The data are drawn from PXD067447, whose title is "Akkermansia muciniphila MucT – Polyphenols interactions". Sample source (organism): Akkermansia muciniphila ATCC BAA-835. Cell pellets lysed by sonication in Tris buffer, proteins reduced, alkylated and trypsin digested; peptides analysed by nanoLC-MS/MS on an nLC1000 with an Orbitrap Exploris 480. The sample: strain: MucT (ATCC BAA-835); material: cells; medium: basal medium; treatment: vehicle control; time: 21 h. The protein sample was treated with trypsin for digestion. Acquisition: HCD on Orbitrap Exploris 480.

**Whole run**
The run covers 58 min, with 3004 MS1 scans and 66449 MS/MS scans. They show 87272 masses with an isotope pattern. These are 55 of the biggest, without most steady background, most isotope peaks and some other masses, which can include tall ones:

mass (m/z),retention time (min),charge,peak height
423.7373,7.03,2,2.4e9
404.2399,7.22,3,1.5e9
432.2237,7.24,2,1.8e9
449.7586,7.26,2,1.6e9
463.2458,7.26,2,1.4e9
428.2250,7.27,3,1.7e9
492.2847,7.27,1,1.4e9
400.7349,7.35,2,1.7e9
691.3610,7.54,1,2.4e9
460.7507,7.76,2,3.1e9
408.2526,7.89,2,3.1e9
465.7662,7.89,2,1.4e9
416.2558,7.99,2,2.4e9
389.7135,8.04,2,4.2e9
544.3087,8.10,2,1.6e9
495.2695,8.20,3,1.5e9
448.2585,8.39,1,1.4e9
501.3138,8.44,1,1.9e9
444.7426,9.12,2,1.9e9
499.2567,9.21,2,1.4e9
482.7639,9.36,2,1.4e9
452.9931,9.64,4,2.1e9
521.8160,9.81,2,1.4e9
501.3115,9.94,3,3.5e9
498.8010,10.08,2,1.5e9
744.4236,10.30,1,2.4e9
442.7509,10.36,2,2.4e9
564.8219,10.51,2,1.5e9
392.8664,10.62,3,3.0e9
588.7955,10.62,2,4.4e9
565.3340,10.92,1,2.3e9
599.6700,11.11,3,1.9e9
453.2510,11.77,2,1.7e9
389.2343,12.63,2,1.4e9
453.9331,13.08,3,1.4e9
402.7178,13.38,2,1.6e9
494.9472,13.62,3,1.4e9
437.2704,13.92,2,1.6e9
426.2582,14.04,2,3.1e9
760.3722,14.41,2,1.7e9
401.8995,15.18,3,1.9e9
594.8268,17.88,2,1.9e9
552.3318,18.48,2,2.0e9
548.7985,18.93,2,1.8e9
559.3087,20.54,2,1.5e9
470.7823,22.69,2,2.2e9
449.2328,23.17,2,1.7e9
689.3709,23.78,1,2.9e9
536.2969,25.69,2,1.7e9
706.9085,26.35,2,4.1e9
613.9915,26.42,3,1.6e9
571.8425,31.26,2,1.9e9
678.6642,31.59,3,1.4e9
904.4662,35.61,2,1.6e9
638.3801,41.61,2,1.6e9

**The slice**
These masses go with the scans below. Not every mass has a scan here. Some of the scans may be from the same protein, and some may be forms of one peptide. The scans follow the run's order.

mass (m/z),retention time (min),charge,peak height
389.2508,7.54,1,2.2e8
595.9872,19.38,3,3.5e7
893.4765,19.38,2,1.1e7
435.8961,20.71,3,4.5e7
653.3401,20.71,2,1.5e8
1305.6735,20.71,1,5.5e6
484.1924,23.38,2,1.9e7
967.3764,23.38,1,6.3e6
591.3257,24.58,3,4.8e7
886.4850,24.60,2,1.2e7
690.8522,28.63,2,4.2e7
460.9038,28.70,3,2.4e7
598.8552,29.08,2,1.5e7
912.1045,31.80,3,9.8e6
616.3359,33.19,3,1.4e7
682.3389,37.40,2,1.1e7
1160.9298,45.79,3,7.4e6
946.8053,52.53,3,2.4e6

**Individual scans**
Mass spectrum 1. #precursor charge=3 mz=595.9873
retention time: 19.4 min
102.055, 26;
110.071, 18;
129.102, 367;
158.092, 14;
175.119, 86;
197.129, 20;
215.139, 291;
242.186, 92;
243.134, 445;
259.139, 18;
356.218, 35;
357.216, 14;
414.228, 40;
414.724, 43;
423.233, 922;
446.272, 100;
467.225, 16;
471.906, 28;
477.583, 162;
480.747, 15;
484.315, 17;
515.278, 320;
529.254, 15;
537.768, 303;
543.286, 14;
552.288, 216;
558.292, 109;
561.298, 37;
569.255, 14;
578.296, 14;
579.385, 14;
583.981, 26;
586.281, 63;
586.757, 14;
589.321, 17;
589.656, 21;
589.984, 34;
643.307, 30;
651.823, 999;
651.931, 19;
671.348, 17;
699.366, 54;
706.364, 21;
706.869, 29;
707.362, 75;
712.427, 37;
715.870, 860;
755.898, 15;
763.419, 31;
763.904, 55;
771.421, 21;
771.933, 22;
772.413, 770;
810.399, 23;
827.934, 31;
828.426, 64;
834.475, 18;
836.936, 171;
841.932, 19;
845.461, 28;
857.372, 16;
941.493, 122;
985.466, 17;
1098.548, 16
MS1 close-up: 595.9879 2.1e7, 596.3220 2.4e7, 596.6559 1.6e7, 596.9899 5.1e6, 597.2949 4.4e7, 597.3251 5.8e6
Proposed peptide: LEIKLDNDQRDAVTR - 0.99
Source protein: Non-specific serine/threonine protein kinase (Amuc_1769, B2UMN1)
Assignments: y1 +R = 175.119, y4 +AVT = 446.272, y5 +D = 561.298, y7 +QR = 845.461, y7++ = 423.233, y8++ +D = 480.747, y9++ +N = 537.768, y11++ +LD = 651.823, y12++ +K = 715.870, y12+++ = 477.583, y13++ +I = 772.413, y13+++ = 515.278, y14++ +E = 836.936, y14+++ = 558.292, b2 +LE = 243.134, b3 +I = 356.218, b4 +K = 484.315, b6 +LD = 712.427, b8 +ND = 941.493, b12++ = 706.364, b13++ +V = 755.898, y1-NH3 = 158.092, y2-NH3 = 259.139, y5-H2O = 543.286, y7-NH3 = 828.426, y7-H2O++ = 414.228, y7-NH3++ = 414.724, y9-NH3++ = 529.254, y10-H2O++ = 586.281, y11-NH3++ = 643.307, y12-H2O++ = 706.869, y12-NH3++ = 707.362, y13-NH3++ = 763.904, y14-H2O++ = 827.934, b5-H2O = 579.385, a2 = 215.139, p-H2O+++ = 589.984, internal-IK = 242.186, immonium E = 102.055

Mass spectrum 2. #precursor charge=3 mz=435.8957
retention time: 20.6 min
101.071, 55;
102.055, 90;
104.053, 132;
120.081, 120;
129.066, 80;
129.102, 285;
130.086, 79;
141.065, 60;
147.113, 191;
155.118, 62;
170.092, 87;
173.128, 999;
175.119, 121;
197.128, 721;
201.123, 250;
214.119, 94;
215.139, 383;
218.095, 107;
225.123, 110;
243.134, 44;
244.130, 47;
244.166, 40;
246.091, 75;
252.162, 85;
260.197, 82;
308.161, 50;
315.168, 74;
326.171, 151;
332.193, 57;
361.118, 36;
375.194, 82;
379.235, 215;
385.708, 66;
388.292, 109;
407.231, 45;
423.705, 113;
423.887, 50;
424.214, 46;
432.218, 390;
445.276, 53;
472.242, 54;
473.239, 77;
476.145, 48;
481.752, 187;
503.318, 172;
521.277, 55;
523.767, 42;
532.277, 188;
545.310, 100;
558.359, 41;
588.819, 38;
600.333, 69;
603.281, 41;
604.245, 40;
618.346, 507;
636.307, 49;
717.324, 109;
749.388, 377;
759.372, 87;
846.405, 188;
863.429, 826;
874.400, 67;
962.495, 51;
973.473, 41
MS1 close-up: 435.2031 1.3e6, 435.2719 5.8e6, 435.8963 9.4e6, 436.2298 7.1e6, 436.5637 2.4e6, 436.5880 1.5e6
Proposed peptide: ELTVNMDDKLK - 0.99
Source protein: Non-specific serine/threonine protein kinase (Amuc_1769, B2UMN1)
Assignments: y1 +K = 147.113, y2 +L = 260.197, y3 +K = 388.292, y4 +D = 503.318, y4++ = 252.162, y5 +D = 618.346, y6 +M = 749.388, y6++ = 375.194, y7 +N = 863.429, y7++ = 432.218, y8 +V = 962.495, y8++ = 481.752, y9++ +T = 532.277, y10++ +L = 588.819, b2 +EL = 243.134, y1-H2O = 129.102, y1-NH3 = 130.086, y5-H2O = 600.333, y7-NH3 = 846.405, y7-NH3++ = 423.705, y8-NH3++ = 473.239, y9-NH3++ = 523.767, b2-H2O = 225.123, b3-H2O = 326.171, a1 = 102.055, a2 = 215.139, internal-TV-CO = 173.128, internal-TV = 201.123, internal-VN = 214.119, internal-NM-CO = 218.095, internal-DK = 244.130, internal-NM = 246.091, internal-TVN = 315.168, internal-NMD = 361.118, internal-DDKL = 472.242, internal-NMDD = 476.145, immonium M = 104.053

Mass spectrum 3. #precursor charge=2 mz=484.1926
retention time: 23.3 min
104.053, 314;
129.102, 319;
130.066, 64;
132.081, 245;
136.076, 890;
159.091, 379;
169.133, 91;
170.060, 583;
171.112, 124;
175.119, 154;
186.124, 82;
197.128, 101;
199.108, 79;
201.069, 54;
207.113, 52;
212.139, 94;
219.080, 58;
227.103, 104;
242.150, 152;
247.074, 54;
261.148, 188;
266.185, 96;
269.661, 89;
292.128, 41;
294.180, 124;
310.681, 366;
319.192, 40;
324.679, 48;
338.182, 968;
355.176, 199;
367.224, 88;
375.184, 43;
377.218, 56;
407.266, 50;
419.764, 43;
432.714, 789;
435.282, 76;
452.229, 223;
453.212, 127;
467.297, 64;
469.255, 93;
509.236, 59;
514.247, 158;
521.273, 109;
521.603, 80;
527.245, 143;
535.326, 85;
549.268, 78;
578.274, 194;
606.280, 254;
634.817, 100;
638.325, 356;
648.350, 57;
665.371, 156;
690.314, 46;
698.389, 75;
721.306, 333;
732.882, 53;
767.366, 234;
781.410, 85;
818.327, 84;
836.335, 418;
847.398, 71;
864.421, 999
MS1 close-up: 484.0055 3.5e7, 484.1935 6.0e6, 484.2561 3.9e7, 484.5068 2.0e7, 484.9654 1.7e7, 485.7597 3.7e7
Proposed peptide: MDDGGWMR - 0.99
Source protein: Non-specific serine/threonine protein kinase (Amuc_1769, B2UMN1)
Assignments: y1 +R = 175.119, y5 = 606.280, y6 +D = 721.306, y7 +D = 836.335, b2 +MD = 247.074, y7-H2O = 818.327, a2 = 219.080, immonium M = 104.053, immonium W = 159.091
Probably co-isolated: WGKPPVIGAYPEGKDYR (4+), giving y2 = 338.182, b4 = 469.255, y5 = 638.325, y6 = 767.366, y7 = 864.421

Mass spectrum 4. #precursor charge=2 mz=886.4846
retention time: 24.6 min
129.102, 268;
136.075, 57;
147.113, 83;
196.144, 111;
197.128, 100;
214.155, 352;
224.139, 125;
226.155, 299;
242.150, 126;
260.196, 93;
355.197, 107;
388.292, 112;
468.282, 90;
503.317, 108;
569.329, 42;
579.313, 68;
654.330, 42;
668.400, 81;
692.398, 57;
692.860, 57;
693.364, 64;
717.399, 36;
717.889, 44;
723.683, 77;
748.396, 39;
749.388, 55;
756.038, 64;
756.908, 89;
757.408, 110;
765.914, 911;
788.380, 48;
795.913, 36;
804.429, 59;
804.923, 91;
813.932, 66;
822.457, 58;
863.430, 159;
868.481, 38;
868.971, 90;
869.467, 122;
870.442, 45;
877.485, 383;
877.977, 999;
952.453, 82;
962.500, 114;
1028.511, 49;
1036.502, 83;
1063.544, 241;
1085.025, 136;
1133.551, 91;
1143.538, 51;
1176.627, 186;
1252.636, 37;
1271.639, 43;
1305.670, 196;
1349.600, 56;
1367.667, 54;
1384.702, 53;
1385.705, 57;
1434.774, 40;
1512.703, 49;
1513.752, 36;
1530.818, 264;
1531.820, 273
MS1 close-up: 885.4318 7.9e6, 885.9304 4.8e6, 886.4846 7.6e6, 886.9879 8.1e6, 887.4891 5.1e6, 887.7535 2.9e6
Relative to scan 2, the neutral mass is about 466.29 Da heavier. Shared peaks include scan 2's y1, y2, y3, y4, y6, y7 and y8.
Proposed peptide: QLPKELTVNMDDKLK - 0.99
Source protein: Non-specific serine/threonine protein kinase (Amuc_1769, B2UMN1)
Assignments: y1 +K = 147.113, y2 +L = 260.196, y3 +K = 388.292, y4 +D = 503.317, y6 +MD = 749.388, y7 +N = 863.430, y8 +V = 962.500, y9 +T = 1063.544, y10 +L = 1176.627, y11 +E = 1305.670, y13 +PK = 1530.818, y13++ = 765.914, y14++ +L = 822.457, b2 +QL = 242.150, y1-H2O = 129.102, y13-H2O++ = 756.908, y13-NH3++ = 757.408, y14-NH3++ = 813.932, b2-H2O = 224.139, b5-NH3 = 579.313, b6-NH3 = 692.398, b11-NH3 = 1252.636, b12-NH3 = 1367.667, b14-H2O++ = 804.429, b14-NH3++ = 804.923, a2 = 214.155, p-H2O++ = 877.485, p-NH3++ = 877.977, internal-PK = 226.155, internal-PKE = 355.197, internal-LPKE = 468.282, internal-PKELT = 569.329, internal-PKELTV = 668.400, y13 13C = 1531.820

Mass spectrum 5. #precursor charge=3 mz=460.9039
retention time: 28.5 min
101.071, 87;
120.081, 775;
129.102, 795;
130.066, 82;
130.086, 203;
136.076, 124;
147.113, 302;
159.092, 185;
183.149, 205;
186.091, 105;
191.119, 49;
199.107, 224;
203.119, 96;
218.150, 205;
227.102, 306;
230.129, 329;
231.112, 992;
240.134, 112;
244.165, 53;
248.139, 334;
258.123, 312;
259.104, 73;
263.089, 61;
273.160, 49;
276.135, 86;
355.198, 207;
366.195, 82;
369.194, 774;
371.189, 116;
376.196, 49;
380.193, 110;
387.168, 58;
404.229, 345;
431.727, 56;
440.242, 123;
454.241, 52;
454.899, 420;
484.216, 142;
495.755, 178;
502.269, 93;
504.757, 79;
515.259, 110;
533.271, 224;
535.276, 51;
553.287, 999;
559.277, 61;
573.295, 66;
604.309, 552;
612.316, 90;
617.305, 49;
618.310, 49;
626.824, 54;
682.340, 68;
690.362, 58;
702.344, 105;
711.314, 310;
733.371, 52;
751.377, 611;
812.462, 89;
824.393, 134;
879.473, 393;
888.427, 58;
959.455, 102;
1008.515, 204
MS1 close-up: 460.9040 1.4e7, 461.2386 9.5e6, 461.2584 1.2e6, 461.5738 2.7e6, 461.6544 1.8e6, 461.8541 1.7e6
Proposed peptide: QFPEKFAEWAK - 0.99
Source protein: Non-specific serine/threonine protein kinase (Amuc_1769, B2UMN1)
Assignments: y1 +K = 147.113, y2 +A = 218.150, y3 +W = 404.229, y4 +E = 533.271, y5 +A = 604.309, y6 +F = 751.377, y6++ = 376.196, y7 +K = 879.473, y7++ = 440.242, y8 +E = 1008.515, y8++ = 504.757, y9++ +P = 553.287, y9+++ = 369.194, y10++ +F = 626.824, b2 +QF = 276.135, y1-H2O = 129.102, y1-NH3 = 130.086, y4-H2O = 515.259, y6-H2O = 733.371, y7-NH3++ = 431.727, y8-H2O++ = 495.755, y10-NH3++ = 618.310, b2-H2O = 258.123, b4-H2O = 484.216, b5-H2O = 612.316, b6-H2O++ = 380.193, b8-H2O = 959.455, a1 = 101.071, a2 = 248.139, p-H2O+++ = 454.899, internal-PE-CO = 199.107, internal-PE = 227.102, internal-PEK = 355.198, internal-AEW = 387.168, internal-FPEK = 502.269, internal-PEKFAE = 702.344, immonium F = 120.081, immonium W = 159.092

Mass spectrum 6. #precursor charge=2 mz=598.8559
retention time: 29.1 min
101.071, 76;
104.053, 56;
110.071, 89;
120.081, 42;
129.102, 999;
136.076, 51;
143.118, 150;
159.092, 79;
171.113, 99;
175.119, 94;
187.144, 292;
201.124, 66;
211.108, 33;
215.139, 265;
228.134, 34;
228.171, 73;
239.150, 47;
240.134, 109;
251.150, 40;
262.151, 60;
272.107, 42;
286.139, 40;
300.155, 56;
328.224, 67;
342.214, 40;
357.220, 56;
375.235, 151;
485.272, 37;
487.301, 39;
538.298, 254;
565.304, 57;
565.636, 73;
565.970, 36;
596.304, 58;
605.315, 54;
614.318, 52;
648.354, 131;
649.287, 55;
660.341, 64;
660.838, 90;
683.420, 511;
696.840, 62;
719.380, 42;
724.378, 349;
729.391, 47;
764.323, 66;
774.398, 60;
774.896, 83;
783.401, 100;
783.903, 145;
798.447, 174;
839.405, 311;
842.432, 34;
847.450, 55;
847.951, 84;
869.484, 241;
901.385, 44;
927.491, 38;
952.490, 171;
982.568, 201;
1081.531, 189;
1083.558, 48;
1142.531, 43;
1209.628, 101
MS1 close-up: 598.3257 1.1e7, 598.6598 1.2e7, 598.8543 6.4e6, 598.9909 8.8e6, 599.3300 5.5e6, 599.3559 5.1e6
Proposed peptide: TLLADPVAAAVR - 0.99
Source protein: Non-specific serine/threonine protein kinase (Amuc_1769, B2UMN1)
Assignments: y1 +R = 175.119, y5 = 487.301, y7 +PV = 683.420, y7++ = 342.214, y8 +D = 798.447, y9 +A = 869.484, y10 +L = 982.568, b2 +TL = 215.139, b3 +L = 328.224, a2 = 187.144, internal-LAD = 300.155
Probably co-isolated: VKEVQKEIDWYLSR (3+), giving b2 = 228.171, y2 = 262.151, y3 = 375.235, y4 = 538.298, y5 = 724.378, y6 = 839.405, y7 = 952.490, y8 = 1081.531, y9 = 1209.628

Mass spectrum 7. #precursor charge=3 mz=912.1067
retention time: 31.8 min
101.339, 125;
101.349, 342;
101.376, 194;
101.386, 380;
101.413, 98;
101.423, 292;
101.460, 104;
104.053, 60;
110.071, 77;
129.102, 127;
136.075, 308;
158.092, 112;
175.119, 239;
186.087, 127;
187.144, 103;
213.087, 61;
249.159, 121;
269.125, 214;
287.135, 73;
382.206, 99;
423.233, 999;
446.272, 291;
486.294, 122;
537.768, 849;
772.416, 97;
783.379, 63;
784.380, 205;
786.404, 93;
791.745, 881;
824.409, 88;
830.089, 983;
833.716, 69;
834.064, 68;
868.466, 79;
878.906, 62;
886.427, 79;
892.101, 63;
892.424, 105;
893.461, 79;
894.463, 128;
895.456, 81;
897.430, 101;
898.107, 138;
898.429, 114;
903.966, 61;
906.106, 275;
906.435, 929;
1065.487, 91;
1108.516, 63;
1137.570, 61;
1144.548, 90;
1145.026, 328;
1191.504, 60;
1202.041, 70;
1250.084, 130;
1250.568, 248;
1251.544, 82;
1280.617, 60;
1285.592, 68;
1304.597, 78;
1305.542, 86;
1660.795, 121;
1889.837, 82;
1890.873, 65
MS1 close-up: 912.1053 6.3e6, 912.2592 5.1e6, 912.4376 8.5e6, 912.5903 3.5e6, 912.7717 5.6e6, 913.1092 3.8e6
Compared with scan 1, the neutral mass is about 948.36 Da heavier. Shared peaks include that scan's y1, y4, y7++, y9++ and y13++. Moved by the same mass: scan 1's b2 to 1191.504 (b10 here), b3 to 1304.597 (b11 here), b6 to 1660.795 (b14 here), b8 to 1889.837 (b16 here).
Proposed peptide: MDDGGWMRLEIKLDNDQRDAVTR - 0.90
Source protein: Non-specific serine/threonine protein kinase (Amuc_1769, B2UMN1)
Assignments: y1 +R = 175.119, y4 +AVT = 446.272, y7++ +QRD = 423.233, y9++ +ND = 537.768, y13++ = 772.416, y15++ +LE = 893.461, y20+++ = 791.745, y21+++ +D = 830.089, b10 = 1191.504, b11 +I = 1304.597, b14 +KLD = 1660.795, b16 +ND = 1889.837, b19++ +QRD = 1145.026, b22++ +AVT = 1280.617, y1-NH3 = 158.092, y11-NH3 = 1285.592, b15-H2O++ = 878.906, p-H2O+++ = 906.106, p-NH3+++ = 906.435, immonium M = 104.053

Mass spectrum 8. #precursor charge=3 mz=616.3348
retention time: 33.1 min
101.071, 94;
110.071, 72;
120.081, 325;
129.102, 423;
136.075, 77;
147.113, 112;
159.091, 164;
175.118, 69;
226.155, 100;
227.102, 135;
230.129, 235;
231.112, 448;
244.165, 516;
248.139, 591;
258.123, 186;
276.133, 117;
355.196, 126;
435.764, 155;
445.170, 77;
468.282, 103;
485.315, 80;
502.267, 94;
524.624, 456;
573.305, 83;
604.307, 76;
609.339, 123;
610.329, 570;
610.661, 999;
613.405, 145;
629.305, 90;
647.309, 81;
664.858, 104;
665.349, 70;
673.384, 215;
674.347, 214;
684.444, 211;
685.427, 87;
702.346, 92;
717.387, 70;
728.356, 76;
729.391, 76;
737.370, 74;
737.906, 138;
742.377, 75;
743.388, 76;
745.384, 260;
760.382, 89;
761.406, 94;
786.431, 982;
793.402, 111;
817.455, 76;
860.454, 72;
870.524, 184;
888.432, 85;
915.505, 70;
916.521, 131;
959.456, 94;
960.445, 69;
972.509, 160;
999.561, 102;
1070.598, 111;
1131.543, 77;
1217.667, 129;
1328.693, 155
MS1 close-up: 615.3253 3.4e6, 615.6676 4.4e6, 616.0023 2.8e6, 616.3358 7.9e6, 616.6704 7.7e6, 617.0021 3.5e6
Against scan 5, this peptide measures about 466.29 Da heavier. Shared peaks include scan 5's b2 and y1. Shifted by that mass: scan 5's y2 to 684.444 (y6 here), y3 to 870.524 (y7 here), y4 to 999.561 (y8 here), y5 to 1070.598 (y9 here), y6 to 1217.667 (y10 here).
Proposed peptide: QFPEKFAEWAKQLPK - 0.99
Source protein: Non-specific serine/threonine protein kinase (Amuc_1769, B2UMN1)
Assignments: y1 +K = 147.113, y2 +P = 244.165, y5 +KQL = 613.405, y6 +A = 684.444, y7 +W = 870.524, y7++ = 435.764, y8 +E = 999.561, y9 +A = 1070.598, y10 +F = 1217.667, y10++ = 609.339, y11++ +K = 673.384, y12++ +E = 737.906, y13++ +P = 786.431, y13+++ = 524.624, b2 +QF = 276.133, y1-H2O = 129.102, y2-H2O = 226.155, y4-NH3 = 468.282, y12-NH3++ = 729.391, b2-H2O = 258.123, b8-H2O = 959.456, b8-NH3 = 960.445, b12-NH3++ = 737.370, a1 = 101.071, a2 = 248.139, p-H2O+++ = 610.329, p-NH3+++ = 610.661, internal-PE = 227.102, internal-PEK = 355.196, internal-FPEK = 502.267, internal-PEKFA = 573.305, internal-PEKFAE = 702.346, immonium F = 120.081, immonium W = 159.091

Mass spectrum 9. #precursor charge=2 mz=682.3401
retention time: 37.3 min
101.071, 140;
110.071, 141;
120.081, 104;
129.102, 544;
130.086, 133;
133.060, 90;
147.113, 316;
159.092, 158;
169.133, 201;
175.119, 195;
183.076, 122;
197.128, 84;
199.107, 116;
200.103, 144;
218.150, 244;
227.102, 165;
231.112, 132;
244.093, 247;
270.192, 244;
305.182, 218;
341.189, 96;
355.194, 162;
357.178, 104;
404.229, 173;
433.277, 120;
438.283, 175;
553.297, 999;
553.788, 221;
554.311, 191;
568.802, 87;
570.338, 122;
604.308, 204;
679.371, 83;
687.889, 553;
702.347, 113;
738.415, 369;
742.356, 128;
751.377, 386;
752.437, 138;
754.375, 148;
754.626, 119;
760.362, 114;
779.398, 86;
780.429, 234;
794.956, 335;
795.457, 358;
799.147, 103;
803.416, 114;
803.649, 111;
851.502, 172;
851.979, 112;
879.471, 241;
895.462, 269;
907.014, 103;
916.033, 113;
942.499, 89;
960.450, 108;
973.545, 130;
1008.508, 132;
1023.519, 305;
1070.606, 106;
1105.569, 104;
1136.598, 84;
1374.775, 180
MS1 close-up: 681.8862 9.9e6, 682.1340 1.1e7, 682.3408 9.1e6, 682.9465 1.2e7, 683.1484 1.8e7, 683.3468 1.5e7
Relative to scan 5, the neutral mass is about 17.02 Da lighter. Recurring here: scan 5's y1, y2, y3, y5, y6, y7 and y8.
Proposed peptide: (pyro)-QFPEKFAEWAK - 0.99
Source protein: Non-specific serine/threonine protein kinase (Amuc_1769, B2UMN1)
Assignments: y1 +K = 147.113, y2 +A = 218.150, y3 +W = 404.229, y5 +AE = 604.308, y6 +F = 751.377, y7 +K = 879.471, y8 +E = 1008.508, y9 +P = 1105.569, b6 = 760.362, b8 +AE = 960.450, y1-H2O = 129.102, y1-NH3 = 130.086, b6-H2O = 742.356, a2 = 231.112, internal-PEK = 355.194, internal-PEKFAE = 702.347, immonium Q = 101.071, immonium F = 120.081, immonium W = 159.092
Probably co-isolated: RIPADQVDQLLTPIFDREAIKSAK (4+), giving b2 = 270.192, y3 = 305.182, y4 = 433.277, b4 = 438.283, b8 = 895.462, b9 = 1023.519, b10 = 1136.598, y12 = 1374.775

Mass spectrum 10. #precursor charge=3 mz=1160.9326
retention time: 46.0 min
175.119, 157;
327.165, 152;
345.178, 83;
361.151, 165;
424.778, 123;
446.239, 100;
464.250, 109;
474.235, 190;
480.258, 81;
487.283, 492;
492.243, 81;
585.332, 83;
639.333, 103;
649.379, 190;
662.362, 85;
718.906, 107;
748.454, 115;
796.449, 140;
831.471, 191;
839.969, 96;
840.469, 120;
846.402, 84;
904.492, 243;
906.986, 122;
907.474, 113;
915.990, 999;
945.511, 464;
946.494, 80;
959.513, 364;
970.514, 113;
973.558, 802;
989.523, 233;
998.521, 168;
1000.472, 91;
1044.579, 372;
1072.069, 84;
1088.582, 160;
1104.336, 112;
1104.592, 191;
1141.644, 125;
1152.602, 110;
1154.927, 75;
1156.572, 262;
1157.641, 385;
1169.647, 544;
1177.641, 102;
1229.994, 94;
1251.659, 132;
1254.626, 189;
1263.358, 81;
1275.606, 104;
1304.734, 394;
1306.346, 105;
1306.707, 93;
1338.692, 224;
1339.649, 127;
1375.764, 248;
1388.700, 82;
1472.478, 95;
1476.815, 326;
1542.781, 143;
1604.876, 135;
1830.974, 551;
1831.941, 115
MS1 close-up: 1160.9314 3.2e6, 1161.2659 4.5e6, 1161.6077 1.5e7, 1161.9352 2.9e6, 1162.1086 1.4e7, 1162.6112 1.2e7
Proposed peptide: FIREHLYPIPGLLEEMGFSYDPQVGAFKAR - 0.99
Source protein: Non-specific serine/threonine protein kinase (Amuc_1769, B2UMN1)
Assignments: y1 +R = 175.119, y6 = 649.379, y7 +V = 748.454, y9 +PQ = 973.558, y9++ = 487.283, y10 +D = 1088.582, y11 +Y = 1251.659, y12 +S = 1338.692, y14 +GF = 1542.781, y21++ = 1156.572, b6 = 796.449, b7 +Y = 959.513, b7++ = 480.258, b9 +PI = 1169.647, b9++ = 585.332, b11++ +PG = 662.362, b12++ +L = 718.906, b14++ +LE = 839.969, b15++ +E = 904.492, b17++ +MG = 998.521, b18++ +F = 1072.069, b21++ +SYD = 1254.626, b11-NH3 = 1306.707, b17-H2O++ = 989.523, p-H2O+++ = 1154.927, internal-PGLLEE = 639.333, b14++ 13C = 840.469
Probably co-isolated: SGISFPEGATAFLVNGNSSLVVR (2+), giving b4 = 345.178, b5 = 492.243, y8 = 831.471, b9 = 846.402, y9 = 945.511, y10 = 1044.579, y12 = 1304.734, y13 = 1375.764, y14 = 1476.815, y16 = 1604.876, y18 = 1830.974

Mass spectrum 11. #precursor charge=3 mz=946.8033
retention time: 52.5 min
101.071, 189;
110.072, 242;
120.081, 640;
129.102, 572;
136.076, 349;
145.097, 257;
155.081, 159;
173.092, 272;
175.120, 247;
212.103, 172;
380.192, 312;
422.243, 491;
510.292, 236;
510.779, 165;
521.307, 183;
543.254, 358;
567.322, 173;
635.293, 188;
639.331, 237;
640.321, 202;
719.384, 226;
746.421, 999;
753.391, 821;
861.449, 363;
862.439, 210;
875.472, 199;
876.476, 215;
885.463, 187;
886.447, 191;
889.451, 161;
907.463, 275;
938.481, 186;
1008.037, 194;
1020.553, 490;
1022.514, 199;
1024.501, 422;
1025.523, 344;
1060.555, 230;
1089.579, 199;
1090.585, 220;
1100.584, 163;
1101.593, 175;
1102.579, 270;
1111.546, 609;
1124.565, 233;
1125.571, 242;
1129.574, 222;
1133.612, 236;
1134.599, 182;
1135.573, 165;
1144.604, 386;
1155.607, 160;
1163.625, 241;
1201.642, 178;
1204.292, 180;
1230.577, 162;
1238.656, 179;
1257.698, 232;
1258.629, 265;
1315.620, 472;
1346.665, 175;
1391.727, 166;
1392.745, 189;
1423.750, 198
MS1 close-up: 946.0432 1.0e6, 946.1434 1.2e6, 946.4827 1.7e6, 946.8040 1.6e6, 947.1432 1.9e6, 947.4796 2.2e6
Proposed peptide: EHLYPIPGLLEEMGFSYDPQVGAFK isolated at M+1 - 0.98
Source protein: Non-specific serine/threonine protein kinase (Amuc_1769, B2UMN1)
Assignments: y4 = 422.243, y5 +V = 521.307, y7 +PQ = 746.421, y8 +D = 861.449, y9 +Y = 1024.501, y10 +S = 1111.546, y11 +F = 1258.629, y12 +G = 1315.620, b3 +EHL = 380.192, b4 +Y = 543.254, b5 +P = 640.321, b6 +I = 753.391, b8 +PG = 907.463, b9 +L = 1020.553, b9++ = 510.779, b10++ +L = 567.322, b12 +EE = 1391.727, y1-H2O = 129.102, b8-H2O = 889.451, internal-PG = 155.081, internal-PGLLE = 510.292, internal-PGLLEE = 639.331, immonium Q = 101.071, immonium H = 110.072, immonium F = 120.081, immonium Y = 136.076

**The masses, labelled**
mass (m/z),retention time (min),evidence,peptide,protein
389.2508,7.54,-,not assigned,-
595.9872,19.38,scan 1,LEIKLDNDQRDAVTR,Non-specific serine/threonine protein kinase (B2UMN1)
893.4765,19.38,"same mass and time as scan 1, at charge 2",LEIKLDNDQRDAVTR,Non-specific serine/threonine protein kinase (B2UMN1)
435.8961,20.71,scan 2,ELTVNMDDKLK,Non-specific serine/threonine protein kinase (B2UMN1)
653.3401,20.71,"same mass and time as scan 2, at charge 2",ELTVNMDDKLK,Non-specific serine/threonine protein kinase (B2UMN1)
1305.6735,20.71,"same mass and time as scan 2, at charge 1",ELTVNMDDKLK,Non-specific serine/threonine protein kinase (B2UMN1)
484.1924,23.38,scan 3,MDDGGWMR,Non-specific serine/threonine protein kinase (B2UMN1)
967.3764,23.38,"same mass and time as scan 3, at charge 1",MDDGGWMR,Non-specific serine/threonine protein kinase (B2UMN1)
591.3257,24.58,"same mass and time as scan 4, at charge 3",QLPKELTVNMDDKLK,Non-specific serine/threonine protein kinase (B2UMN1)
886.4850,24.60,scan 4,QLPKELTVNMDDKLK,Non-specific serine/threonine protein kinase (B2UMN1)
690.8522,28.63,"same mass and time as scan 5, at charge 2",QFPEKFAEWAK,Non-specific serine/threonine protein kinase (B2UMN1)
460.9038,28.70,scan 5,QFPEKFAEWAK,Non-specific serine/threonine protein kinase (B2UMN1)
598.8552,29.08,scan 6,TLLADPVAAAVR,Non-specific serine/threonine protein kinase (B2UMN1)
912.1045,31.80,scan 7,MDDGGWMRLEIKLDNDQRDAVTR,Non-specific serine/threonine protein kinase (B2UMN1)
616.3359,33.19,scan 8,QFPEKFAEWAKQLPK,Non-specific serine/threonine protein kinase (B2UMN1)
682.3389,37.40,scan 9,(pyro)-QFPEKFAEWAK,Non-specific serine/threonine protein kinase (B2UMN1)
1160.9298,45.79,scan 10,FIREHLYPIPGLLEEMGFSYDPQVGAFKAR,Non-specific serine/threonine protein kinase (B2UMN1)
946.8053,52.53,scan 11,EHLYPIPGLLEEMGFSYDPQVGAFK isolated at M+1,Non-specific serine/threonine protein kinase (B2UMN1)

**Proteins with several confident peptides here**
- Scans 1, 2, 3, 4, 5, 6, 7, 8, 9, 10 and 11: 10 peptides of Non-specific serine/threonine protein kinase (Amuc_1769, B2UMN1). These scans cover residues 506-535, 539-576 and 618-640 of its 1171 residues.